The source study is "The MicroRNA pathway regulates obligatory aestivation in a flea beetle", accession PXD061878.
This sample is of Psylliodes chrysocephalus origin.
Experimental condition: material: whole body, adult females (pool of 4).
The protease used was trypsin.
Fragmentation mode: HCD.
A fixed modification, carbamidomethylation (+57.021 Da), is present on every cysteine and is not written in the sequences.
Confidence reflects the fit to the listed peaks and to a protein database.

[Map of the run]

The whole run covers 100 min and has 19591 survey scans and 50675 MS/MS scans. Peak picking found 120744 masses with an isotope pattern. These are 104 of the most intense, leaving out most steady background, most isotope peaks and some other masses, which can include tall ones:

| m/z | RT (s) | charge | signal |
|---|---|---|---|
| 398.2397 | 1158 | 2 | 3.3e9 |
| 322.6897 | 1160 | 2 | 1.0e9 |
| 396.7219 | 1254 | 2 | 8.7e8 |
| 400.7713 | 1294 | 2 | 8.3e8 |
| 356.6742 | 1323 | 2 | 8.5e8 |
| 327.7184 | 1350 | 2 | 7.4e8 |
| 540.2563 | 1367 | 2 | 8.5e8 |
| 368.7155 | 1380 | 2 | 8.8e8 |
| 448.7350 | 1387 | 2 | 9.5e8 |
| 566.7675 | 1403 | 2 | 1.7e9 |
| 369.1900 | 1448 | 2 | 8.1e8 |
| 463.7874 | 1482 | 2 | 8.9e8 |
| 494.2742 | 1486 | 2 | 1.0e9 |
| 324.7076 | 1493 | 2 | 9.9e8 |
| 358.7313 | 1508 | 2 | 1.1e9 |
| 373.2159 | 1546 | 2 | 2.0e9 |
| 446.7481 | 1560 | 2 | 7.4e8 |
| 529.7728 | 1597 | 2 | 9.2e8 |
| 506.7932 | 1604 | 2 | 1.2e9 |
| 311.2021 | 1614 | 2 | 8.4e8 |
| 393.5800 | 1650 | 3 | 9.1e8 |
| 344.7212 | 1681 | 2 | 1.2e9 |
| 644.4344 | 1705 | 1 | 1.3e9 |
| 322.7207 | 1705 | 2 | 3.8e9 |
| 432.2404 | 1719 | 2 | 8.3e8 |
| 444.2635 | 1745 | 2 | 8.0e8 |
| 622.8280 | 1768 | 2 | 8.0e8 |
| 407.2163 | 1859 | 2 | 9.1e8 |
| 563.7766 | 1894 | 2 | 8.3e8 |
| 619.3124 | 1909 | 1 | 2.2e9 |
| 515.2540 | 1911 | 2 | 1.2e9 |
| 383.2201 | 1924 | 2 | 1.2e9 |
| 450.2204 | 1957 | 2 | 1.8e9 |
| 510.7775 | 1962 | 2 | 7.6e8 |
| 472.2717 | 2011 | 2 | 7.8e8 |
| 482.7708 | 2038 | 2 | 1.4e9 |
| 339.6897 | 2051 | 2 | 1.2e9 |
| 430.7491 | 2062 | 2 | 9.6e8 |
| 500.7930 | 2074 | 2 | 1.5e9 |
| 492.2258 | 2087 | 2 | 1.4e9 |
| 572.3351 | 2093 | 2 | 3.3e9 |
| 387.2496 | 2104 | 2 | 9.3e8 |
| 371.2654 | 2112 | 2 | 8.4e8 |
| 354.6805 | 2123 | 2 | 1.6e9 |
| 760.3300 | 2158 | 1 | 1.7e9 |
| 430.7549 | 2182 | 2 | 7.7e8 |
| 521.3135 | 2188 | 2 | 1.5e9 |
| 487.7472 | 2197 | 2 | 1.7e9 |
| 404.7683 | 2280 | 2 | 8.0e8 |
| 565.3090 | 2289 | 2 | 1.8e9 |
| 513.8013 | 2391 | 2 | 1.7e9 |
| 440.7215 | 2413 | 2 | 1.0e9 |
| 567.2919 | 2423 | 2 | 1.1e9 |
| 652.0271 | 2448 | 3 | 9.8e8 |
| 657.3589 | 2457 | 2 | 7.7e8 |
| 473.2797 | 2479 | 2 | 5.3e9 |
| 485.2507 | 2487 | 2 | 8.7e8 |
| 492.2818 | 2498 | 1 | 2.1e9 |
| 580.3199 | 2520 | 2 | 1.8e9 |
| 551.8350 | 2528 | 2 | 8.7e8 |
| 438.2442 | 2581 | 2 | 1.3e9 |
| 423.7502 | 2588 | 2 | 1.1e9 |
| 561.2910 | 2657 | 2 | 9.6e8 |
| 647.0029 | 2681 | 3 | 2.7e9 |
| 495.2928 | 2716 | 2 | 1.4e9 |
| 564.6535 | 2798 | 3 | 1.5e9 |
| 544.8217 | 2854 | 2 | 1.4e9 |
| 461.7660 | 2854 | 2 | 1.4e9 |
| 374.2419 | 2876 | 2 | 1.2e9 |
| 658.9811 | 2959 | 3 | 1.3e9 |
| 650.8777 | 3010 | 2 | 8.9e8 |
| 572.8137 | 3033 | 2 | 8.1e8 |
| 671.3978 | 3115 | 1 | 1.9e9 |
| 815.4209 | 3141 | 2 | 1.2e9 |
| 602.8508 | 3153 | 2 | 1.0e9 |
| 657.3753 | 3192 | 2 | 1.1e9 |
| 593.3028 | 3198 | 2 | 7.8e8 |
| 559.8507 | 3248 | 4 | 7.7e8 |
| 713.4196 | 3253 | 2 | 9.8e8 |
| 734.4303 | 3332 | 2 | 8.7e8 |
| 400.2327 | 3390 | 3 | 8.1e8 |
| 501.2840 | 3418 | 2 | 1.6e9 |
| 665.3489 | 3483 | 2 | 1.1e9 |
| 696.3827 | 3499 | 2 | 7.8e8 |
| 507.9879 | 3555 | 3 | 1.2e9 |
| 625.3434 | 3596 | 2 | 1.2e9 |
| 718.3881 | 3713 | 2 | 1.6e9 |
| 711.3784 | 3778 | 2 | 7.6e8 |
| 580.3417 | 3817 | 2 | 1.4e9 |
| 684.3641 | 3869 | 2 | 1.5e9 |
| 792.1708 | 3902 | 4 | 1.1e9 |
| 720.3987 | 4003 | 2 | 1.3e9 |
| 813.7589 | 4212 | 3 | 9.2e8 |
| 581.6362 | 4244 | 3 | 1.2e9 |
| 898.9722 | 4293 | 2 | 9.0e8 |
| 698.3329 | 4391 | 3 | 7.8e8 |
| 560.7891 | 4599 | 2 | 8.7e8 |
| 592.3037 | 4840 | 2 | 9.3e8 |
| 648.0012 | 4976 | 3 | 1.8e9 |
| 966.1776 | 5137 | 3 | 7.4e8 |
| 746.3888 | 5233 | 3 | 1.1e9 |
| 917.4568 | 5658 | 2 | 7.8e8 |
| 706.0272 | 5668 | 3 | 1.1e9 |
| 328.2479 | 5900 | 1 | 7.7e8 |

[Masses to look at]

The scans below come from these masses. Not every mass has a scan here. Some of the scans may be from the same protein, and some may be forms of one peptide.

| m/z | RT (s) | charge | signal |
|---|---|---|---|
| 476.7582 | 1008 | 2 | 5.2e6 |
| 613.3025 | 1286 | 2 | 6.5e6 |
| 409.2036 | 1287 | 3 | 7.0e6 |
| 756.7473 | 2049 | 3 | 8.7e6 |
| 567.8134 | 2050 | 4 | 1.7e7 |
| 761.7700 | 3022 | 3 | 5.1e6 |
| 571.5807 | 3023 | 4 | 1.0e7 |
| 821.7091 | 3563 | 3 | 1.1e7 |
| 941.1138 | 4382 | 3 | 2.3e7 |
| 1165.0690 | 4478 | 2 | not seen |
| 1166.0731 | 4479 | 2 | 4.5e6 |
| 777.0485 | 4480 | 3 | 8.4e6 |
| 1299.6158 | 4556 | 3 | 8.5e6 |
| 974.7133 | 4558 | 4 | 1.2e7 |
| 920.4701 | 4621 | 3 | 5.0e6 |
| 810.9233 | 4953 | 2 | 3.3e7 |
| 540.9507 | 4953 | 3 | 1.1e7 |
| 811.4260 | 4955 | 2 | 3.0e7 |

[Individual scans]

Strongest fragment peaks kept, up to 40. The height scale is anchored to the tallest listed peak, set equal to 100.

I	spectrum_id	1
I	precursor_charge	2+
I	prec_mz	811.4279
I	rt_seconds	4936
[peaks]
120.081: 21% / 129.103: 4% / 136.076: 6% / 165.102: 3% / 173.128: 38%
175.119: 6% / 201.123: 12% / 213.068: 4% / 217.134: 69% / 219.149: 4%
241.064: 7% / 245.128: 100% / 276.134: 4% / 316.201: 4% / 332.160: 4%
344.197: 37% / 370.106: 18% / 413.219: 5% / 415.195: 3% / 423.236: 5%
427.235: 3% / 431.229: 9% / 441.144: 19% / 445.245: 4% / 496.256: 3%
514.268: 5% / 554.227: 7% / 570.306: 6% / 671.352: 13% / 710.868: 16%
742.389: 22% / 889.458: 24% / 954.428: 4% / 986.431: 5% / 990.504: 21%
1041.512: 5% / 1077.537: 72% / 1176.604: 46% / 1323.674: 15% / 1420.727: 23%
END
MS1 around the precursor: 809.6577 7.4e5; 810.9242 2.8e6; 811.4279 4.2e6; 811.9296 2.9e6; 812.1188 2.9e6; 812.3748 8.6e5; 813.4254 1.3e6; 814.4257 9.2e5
Assignment: TVPFVSTFATFFTR via the M+1 peak - secure
From: transketolase (PSYICH_LOCUS4261, A0A9P0CRY4)
Peak assignments: 120.081 imm F; 173.128 a2; 175.119 y1; 201.123 b2; 217.134 internal PF-CO; 245.128 internal PF; 344.197 internal VPF; 423.236 y3; 427.235 b4-H2O; 431.229 internal PFVS; 445.245 b4; 570.306 y4; 671.352 y5; 710.868 y12^2+; 742.389 y6; 889.458 y7; 990.504 y8; 1077.537 y9; 1176.604 y10; 1323.674 y11; 1420.727 y12

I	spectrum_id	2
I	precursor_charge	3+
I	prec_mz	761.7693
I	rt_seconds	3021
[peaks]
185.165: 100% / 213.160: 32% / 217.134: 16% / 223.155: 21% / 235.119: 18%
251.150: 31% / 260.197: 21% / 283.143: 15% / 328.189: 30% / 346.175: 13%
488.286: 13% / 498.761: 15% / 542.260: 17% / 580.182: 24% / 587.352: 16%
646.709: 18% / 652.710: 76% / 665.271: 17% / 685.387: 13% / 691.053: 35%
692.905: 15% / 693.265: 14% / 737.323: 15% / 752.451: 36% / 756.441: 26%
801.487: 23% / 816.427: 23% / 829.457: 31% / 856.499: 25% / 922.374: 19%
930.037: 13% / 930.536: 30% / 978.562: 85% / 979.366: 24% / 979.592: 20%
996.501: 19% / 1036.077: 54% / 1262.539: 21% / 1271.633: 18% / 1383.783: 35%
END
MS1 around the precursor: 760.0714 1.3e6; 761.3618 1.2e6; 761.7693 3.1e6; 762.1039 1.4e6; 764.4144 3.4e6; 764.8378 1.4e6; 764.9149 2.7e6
Assignment: VIDPFTVKPIDKETIVNNIK - secure
From: transketolase (PSYICH_LOCUS4261, A0A9P0CRY4)
Peak assignments: 185.165 a2; 213.160 b2; 260.197 y2; 328.189 b3; 346.175 internal PFT; 488.286 y4; 587.352 y5; 652.710 y17^3+; 691.053 y18^3+; 756.441 y13^2+; 801.487 y7; 856.499 y15^2+; 930.037 y16^2+; 930.536 y8; 978.562 y17^2+; 1036.077 y18^2+; 1383.783 y12

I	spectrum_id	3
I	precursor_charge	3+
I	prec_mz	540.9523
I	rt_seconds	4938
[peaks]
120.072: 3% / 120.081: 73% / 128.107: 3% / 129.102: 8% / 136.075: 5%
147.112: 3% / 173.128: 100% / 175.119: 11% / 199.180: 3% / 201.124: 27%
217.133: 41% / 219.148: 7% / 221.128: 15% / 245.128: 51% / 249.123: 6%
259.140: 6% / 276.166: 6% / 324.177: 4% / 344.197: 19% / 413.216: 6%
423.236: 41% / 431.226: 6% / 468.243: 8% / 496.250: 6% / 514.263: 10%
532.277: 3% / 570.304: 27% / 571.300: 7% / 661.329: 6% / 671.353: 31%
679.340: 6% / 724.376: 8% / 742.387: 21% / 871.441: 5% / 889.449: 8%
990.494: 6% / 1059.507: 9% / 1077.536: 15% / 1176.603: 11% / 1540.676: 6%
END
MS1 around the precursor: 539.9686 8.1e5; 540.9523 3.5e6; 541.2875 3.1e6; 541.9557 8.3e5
Assignment: TVPFVSTFATFFTR - secure
From: transketolase (PSYICH_LOCUS4261, A0A9P0CRY4)
Peak assignments: 120.081 imm F; 173.128 a2; 175.119 y1; 201.124 b2; 217.133 internal PF-CO; 221.128 internal TF-CO; 245.128 internal PF; 249.123 internal TF; 259.140 y2-NH3; 276.166 y2; 344.197 internal VPF; 423.236 y3; 431.226 internal PFVS; 532.277 internal PFVST; 570.304 y4; 671.353 y5; 679.340 internal PFVSTF; 724.376 y6-H2O; 742.387 y6; 871.441 y7-H2O; 889.449 y7; 990.494 y8; 1077.536 y9; 1176.603 y10

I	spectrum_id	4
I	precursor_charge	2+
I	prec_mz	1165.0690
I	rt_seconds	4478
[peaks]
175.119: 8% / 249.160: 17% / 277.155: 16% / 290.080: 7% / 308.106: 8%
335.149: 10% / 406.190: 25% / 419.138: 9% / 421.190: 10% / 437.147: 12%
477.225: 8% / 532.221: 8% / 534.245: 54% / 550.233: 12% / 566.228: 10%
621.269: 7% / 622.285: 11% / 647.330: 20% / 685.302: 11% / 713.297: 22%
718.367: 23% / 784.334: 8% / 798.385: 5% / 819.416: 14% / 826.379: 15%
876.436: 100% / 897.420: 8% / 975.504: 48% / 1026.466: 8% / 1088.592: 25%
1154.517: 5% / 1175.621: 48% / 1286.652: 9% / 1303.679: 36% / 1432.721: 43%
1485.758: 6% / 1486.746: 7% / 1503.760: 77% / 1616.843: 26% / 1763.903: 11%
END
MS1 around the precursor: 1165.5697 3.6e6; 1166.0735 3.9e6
Assignment: YIECFIAEQSLVGTAIGAACR - secure
From: transketolase (PSYICH_LOCUS4261, A0A9P0CRY4)
Peak assignments: 175.119 y1; 249.160 a2; 277.155 b2; 290.080 internal EC; 308.106 internal CF; 335.149 y2; 419.138 internal ECF-H2O; 421.190 internal CFI; 437.147 internal ECF; 477.225 y4; 534.245 y5; 550.233 internal IECF; 566.228 b4; 647.330 y6; 685.302 a5; 713.297 b5; 718.367 y7; 798.385 a6; 819.416 y8; 826.379 b6; 876.436 y9; 897.420 b7; 975.504 y10; 1026.466 b8; 1088.592 y11; 1154.517 b9; 1175.621 y12; 1286.652 y13-NH3; 1303.679 y13; 1432.721 y14; 1485.758 y15-H2O; 1503.760 y15; 1616.843 y16; 1763.903 y17

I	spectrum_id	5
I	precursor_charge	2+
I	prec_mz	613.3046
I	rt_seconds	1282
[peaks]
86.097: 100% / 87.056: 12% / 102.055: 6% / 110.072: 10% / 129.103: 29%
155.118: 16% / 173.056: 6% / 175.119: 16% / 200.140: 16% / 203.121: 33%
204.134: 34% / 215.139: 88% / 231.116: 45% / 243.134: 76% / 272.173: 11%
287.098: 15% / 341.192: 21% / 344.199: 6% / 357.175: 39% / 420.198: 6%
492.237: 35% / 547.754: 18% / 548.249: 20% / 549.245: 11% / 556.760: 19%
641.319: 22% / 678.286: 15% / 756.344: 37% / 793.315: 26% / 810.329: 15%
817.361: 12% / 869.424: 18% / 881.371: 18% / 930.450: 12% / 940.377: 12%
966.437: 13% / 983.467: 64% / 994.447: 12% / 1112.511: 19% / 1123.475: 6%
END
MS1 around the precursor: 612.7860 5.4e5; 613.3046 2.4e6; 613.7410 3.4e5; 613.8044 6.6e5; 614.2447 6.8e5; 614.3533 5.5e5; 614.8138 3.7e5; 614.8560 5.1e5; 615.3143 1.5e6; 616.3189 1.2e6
Assignment: IENLDNWHGK - secure
From: transketolase (PSYICH_LOCUS4261, A0A9P0CRY4)
Peak assignments: 86.097 imm L/I; 87.056 imm N; 102.055 imm E; 110.072 imm H; 129.103 y1-H2O; 204.134 y2; 215.139 a2; 243.134 b2; 341.192 y3; 357.175 b3; 492.237 y8^2+; 547.754 y9-H2O^2+; 548.249 y9-NH3^2+; 556.760 y9^2+; 641.319 y5; 756.344 y6; 869.424 y7; 966.437 y8-NH3; 983.467 y8; 1112.511 y9

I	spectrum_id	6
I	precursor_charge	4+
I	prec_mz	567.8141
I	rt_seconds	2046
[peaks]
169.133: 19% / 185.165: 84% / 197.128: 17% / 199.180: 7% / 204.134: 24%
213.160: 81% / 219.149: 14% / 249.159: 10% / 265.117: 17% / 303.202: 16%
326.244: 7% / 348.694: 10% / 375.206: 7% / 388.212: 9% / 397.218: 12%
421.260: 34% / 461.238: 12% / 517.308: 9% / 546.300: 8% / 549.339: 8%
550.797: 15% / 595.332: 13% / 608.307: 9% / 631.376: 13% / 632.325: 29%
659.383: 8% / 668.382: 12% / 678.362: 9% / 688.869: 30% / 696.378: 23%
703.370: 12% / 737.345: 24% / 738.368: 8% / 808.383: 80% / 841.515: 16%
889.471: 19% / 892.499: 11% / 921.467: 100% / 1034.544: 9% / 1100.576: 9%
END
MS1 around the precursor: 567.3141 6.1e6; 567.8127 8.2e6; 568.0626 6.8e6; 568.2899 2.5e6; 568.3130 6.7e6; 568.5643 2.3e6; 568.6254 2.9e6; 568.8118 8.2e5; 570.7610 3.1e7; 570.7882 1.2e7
Assignment: LNRPNTPVIYSNNHVFVVGK - probable
From: transketolase (PSYICH_LOCUS4261, A0A9P0CRY4)
Peak assignments: 204.134 y2; 303.202 y3; 348.694 b6^2+; 388.212 b7-H2O^2+; 397.218 b7^2+; 549.339 y5; 550.797 y10^2+; 595.332 b5; 631.376 y6-NH3; 632.325 y11^2+; 668.382 a6; 678.362 b6-H2O; 688.869 y12^2+; 696.378 b6; 892.499 b8; 1100.576 y10

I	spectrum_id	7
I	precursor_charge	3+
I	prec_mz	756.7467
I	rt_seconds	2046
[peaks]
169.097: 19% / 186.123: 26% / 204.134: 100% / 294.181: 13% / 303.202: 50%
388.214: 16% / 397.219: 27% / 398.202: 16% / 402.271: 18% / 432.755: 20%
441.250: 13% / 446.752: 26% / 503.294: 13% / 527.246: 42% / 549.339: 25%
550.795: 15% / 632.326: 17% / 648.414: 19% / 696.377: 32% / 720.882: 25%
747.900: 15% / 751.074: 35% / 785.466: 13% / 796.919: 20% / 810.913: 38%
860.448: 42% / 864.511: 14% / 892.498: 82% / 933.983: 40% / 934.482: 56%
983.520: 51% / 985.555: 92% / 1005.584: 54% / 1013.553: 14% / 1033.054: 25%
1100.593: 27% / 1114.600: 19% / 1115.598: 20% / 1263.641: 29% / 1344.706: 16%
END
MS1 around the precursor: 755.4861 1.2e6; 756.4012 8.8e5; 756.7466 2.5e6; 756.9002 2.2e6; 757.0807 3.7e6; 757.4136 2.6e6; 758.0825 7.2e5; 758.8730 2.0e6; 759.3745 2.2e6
Same neutral mass as scan 6, at another charge and at about the same time. Recurring here: that scan's b7^2+, b8, y2, y3, y5, y10, y10^2+ and y11^2+.
Assignment: LNRPNTPVIYSNNHVFVVGK - secure
From: transketolase (PSYICH_LOCUS4261, A0A9P0CRY4)
Peak assignments: 186.123 y2-H2O; 204.134 y2; 303.202 y3; 388.214 b7-H2O^2+; 397.219 b7^2+; 402.271 y4; 446.752 b8^2+; 503.294 b9^2+; 549.339 y5; 550.795 y10^2+; 632.326 y11^2+; 696.377 b6; 751.074 prec-NH3^3+; 785.466 y7; 810.913 b14^2+; 860.448 b15^2+; 892.498 b8; 933.983 b16^2+; 934.482 y17-NH3^2+; 983.520 b17^2+; 1005.584 b9; 1013.553 y9; 1033.054 b18^2+; 1100.593 y10; 1263.641 y11
Probably mixed in: APTQEPVIEEVTAK, charge 2, m/z 756.40; its peaks: 169.097 b2; 398.202 b4; 527.246 b5; 985.555 y9; 1114.600 y10

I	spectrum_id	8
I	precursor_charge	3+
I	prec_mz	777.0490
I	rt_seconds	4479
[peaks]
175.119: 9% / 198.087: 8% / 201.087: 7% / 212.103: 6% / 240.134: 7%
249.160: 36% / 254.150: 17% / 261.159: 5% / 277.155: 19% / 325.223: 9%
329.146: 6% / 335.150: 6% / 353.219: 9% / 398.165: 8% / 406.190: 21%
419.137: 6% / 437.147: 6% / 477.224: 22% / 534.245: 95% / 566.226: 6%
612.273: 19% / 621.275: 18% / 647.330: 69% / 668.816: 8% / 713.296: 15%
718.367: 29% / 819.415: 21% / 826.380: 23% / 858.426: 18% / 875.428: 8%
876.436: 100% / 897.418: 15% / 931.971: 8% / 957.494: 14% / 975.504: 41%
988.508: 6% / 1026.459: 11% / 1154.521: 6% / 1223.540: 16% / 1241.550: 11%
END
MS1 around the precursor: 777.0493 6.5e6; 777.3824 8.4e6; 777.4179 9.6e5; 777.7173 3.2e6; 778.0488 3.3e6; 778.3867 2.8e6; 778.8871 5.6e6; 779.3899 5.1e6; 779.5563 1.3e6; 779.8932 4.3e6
The same neutral mass as scan 4, at another charge and at about the same time. The peaks in common include scan 4's y2, y4, y5, y6, y7, y8, y9 and y10.
Assignment: YIECFIAEQSLVGTAIGAACR - secure
From: transketolase (PSYICH_LOCUS4261, A0A9P0CRY4)
Peak assignments: 175.119 y1; 201.087 internal AE; 249.160 a2; 261.159 internal FI; 277.155 b2; 329.146 internal AEQ; 335.150 y2; 419.137 internal ECF-H2O; 437.147 internal ECF; 477.224 y4; 534.245 y5; 566.226 b4; 647.330 y6; 713.296 b5; 718.367 y7; 819.415 y8; 826.380 b6; 858.426 y9-H2O; 876.436 y9; 897.418 b7; 957.494 y10-H2O; 975.504 y10; 1026.459 b8; 1154.521 b9; 1223.540 b10-H2O; 1241.550 b10

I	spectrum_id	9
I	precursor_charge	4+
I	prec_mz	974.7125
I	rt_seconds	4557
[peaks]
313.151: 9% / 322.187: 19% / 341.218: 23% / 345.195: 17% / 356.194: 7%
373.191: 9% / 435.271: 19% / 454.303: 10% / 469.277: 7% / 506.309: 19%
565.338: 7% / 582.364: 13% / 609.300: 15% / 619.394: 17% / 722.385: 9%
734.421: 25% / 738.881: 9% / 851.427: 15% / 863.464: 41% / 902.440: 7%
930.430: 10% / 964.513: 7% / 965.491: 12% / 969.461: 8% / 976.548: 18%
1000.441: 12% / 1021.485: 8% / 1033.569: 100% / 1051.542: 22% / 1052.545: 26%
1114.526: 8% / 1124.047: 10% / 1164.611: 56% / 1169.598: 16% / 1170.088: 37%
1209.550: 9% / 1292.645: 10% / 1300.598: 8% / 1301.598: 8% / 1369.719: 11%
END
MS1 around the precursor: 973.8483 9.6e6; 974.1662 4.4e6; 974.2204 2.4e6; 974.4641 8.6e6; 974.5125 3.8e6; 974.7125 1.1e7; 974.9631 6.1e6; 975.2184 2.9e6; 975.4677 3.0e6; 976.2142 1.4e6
Assignment: MGAISQTNVNFVGSHCGVSIGEDGPSQMGLEDLALFR via the M+2 peak - probable
From: transketolase (PSYICH_LOCUS4261, A0A9P0CRY4)
Peak assignments: 313.151 internal PSQ; 322.187 y2; 345.195 a4; 373.191 b4; 435.271 y3; 506.309 y4; 619.394 y5; 734.421 y6; 738.881 y13^2+; 863.464 y7; 902.440 b9; 930.430 b18^2+; 976.548 y8; 1021.485 b20-H2O^2+; 1033.569 y9; 1114.526 b22-H2O^2+; 1164.611 y10; 1209.550 b24^2+; 1301.598 b26^2+

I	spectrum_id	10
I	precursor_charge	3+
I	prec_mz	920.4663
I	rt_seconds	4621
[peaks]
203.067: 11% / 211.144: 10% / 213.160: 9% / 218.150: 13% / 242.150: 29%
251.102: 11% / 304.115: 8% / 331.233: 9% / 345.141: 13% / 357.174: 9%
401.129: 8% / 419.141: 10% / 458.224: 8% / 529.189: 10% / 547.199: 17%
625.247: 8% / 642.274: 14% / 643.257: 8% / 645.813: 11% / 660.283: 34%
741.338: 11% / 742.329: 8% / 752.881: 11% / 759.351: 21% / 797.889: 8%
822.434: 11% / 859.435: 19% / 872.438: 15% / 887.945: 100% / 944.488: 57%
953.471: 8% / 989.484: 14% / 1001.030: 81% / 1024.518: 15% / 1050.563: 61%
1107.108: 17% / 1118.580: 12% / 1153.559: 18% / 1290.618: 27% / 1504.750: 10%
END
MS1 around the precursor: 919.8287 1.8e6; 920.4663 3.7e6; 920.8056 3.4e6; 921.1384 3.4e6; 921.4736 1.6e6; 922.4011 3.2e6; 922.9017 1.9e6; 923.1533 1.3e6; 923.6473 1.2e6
Assignment: SDTDQLVLIGGGVTLHEAMTASTMLAK - secure
From: transketolase (PSYICH_LOCUS4261, A0A9P0CRY4)
Peak assignments: 203.067 b2; 213.160 internal LV; 218.150 y2; 242.150 internal QL; 304.115 b3; 331.233 y3; 345.141 internal TDQ; 357.174 internal DQL; 401.129 b4-H2O; 419.141 b4; 458.224 internal TDQL; 529.189 b5-H2O; 547.199 b5; 642.274 b6-H2O; 643.257 b6-NH3; 645.813 y12^2+; 660.283 b6; 741.338 b7-H2O; 742.329 b7-NH3; 752.881 y14^2+; 759.351 b7; 822.434 y8; 859.435 y17^2+; 872.438 b8; 887.945 y18^2+; 944.488 y19^2+; 953.471 y9; 1001.030 y20^2+; 1024.518 y10; 1050.563 y21^2+; 1107.108 y22^2+; 1153.559 y11; 1290.618 y12; 1504.750 y14

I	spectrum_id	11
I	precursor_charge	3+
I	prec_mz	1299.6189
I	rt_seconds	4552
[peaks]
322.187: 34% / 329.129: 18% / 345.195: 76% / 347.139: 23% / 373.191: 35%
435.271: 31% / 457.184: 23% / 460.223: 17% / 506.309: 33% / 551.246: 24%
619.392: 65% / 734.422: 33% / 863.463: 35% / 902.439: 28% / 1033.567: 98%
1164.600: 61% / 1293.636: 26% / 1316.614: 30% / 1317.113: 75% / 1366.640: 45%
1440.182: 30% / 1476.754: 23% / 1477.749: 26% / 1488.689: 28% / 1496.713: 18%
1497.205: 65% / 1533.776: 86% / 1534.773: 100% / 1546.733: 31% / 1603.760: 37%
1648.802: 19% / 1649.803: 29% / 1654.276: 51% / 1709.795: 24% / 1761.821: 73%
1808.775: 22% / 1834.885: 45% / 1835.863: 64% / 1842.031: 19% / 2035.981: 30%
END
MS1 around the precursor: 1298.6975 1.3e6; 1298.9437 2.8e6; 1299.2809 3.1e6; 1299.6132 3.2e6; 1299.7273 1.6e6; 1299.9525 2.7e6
Assignment: MGAISQTNVNFVGSHCGVSIGEDGPSQ[+0.9840]MGLEDLALFR via the M+2 peak - favoured; or MGAISQTNVN[+0.9840]FVGSHCGVSIGEDGPSQMGLEDLALFR via the M+2 peak - outside chance
From: transketolase (PSYICH_LOCUS4261, A0A9P0CRY4)
Peak assignments for the first candidate: 322.187 y2; 345.195 a4; 373.191 b4; 435.271 y3; 460.223 b5; 506.309 y4; 619.392 y5; 734.422 y6; 863.463 y7; 902.439 b9; 1033.567 y9; 1164.600 y10; 1293.636 y11; 1317.113 y25^2+; 1366.640 y26^2+; 1440.182 y27^2+; 1477.749 y13; 1488.689 y28-NH3^2+; 1497.205 y28^2+; 1534.773 y14; 1546.733 y29^2+; 1603.760 y30^2+; 1649.803 y15; 1654.276 y31^2+; 1709.795 y32-NH3^2+; 1761.821 y33^2+; 1835.863 y17; 2035.981 y19

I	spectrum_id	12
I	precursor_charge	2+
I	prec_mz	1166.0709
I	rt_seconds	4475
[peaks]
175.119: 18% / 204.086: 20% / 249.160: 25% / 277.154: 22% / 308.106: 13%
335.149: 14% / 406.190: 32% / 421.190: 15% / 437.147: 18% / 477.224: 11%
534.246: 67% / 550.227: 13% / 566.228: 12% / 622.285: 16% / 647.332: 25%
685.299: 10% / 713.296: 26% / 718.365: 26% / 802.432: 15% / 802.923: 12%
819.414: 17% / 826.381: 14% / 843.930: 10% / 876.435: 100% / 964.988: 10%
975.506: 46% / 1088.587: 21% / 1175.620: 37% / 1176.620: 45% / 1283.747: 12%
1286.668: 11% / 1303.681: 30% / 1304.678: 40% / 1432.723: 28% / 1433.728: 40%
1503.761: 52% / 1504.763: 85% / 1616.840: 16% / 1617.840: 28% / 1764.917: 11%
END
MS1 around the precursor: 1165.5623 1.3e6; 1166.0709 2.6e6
Assignment: YIECFIAEQSLVGTAIGAACR via the M+2 peak - secure
From: transketolase (PSYICH_LOCUS4261, A0A9P0CRY4)
Peak assignments: 175.119 y1; 249.160 a2; 277.154 b2; 308.106 internal CF; 335.149 y2; 421.190 internal CFI; 437.147 internal ECF; 477.224 y4; 534.246 y5; 566.228 b4; 647.332 y6; 685.299 a5; 713.296 b5; 718.365 y7; 819.414 y8; 826.381 b6; 876.435 y9; 975.506 y10; 1088.587 y11; 1175.620 y12; 1176.620 y12 13C; 1303.681 y13; 1304.678 y13 13C; 1432.723 y14; 1433.728 y14 13C; 1503.761 y15; 1504.763 y15 13C; 1616.840 y16; 1617.840 y16 13C

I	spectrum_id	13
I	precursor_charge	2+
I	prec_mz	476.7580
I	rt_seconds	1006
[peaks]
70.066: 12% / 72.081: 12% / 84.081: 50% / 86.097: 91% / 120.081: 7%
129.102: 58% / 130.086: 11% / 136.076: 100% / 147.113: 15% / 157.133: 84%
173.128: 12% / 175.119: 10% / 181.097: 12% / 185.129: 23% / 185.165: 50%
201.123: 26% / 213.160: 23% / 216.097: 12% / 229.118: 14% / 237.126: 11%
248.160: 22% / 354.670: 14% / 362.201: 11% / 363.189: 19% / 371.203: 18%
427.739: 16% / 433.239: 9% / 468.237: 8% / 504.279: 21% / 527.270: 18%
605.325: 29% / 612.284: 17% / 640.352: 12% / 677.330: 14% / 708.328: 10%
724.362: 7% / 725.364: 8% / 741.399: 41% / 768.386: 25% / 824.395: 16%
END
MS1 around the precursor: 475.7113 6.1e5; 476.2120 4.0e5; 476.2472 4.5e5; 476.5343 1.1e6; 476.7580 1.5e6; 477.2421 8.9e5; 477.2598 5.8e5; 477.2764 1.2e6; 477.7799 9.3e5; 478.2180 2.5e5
Assignment: ALYTAANTK - secure
From: transketolase (PSYICH_LOCUS4261, A0A9P0CRY4)
Peak assignments: 84.081 imm K-NH3; 86.097 imm L/I; 129.102 y1-H2O; 130.086 y1-NH3; 136.076 imm Y; 147.113 y1; 157.133 a2; 185.129 b2; 216.097 internal NT; 248.160 y2; 362.201 y3; 433.239 y4; 504.279 y5; 605.325 y6; 768.386 y7

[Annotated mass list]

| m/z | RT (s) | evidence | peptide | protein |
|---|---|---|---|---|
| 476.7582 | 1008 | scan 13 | ALYTAANTK | transketolase (A0A9P0CRY4) |
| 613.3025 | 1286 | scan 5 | IENLDNWHGK | transketolase (A0A9P0CRY4) |
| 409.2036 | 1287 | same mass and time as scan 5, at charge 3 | IENLDNWHGK | transketolase (A0A9P0CRY4) |
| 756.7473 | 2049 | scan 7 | LNRPNTPVIYSNNHVFVVGK | transketolase (A0A9P0CRY4) |
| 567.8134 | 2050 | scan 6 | LNRPNTPVIYSNNHVFVVGK | transketolase (A0A9P0CRY4) |
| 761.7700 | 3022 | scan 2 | VIDPFTVKPIDKETIVNNIK | transketolase (A0A9P0CRY4) |
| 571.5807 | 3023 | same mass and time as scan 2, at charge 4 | VIDPFTVKPIDKETIVNNIK | transketolase (A0A9P0CRY4) |
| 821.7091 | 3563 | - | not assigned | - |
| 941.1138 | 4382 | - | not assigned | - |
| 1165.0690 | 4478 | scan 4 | YIECFIAEQSLVGTAIGAACR | transketolase (A0A9P0CRY4) |
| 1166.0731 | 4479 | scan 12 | YIECFIAEQSLVGTAIGAACR via the M+2 peak | transketolase (A0A9P0CRY4) |
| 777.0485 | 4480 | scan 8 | YIECFIAEQSLVGTAIGAACR | transketolase (A0A9P0CRY4) |
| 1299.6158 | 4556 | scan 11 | MGAISQTNVNFVGSHCGVSIGEDGPSQ[+0.9840]MGLEDLALFR via the M+2 peak (uncertain) | transketolase (A0A9P0CRY4) |
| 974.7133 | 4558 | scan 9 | MGAISQTNVNFVGSHCGVSIGEDGPSQMGLEDLALFR via the M+2 peak | transketolase (A0A9P0CRY4) |
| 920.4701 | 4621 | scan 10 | SDTDQLVLIGGGVTLHEAMTASTMLAK | transketolase (A0A9P0CRY4) |
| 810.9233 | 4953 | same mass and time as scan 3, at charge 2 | TVPFVSTFATFFTR | transketolase (A0A9P0CRY4) |
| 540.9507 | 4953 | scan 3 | TVPFVSTFATFFTR | transketolase (A0A9P0CRY4) |
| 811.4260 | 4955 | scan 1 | TVPFVSTFATFFTR via the M+1 peak | transketolase (A0A9P0CRY4) |

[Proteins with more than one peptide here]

- Scans 1, 2, 3, 4, 5, 6, 7, 8, 9, 10, 11, 12 and 13: 8 peptides of transketolase (PSYICH_LOCUS4261, A0A9P0CRY4). These scans cover residues 227-235, 254-263, 364-384, 387-400, 407-443, 477-496, 503-529 and 536-555 of its 561 residues.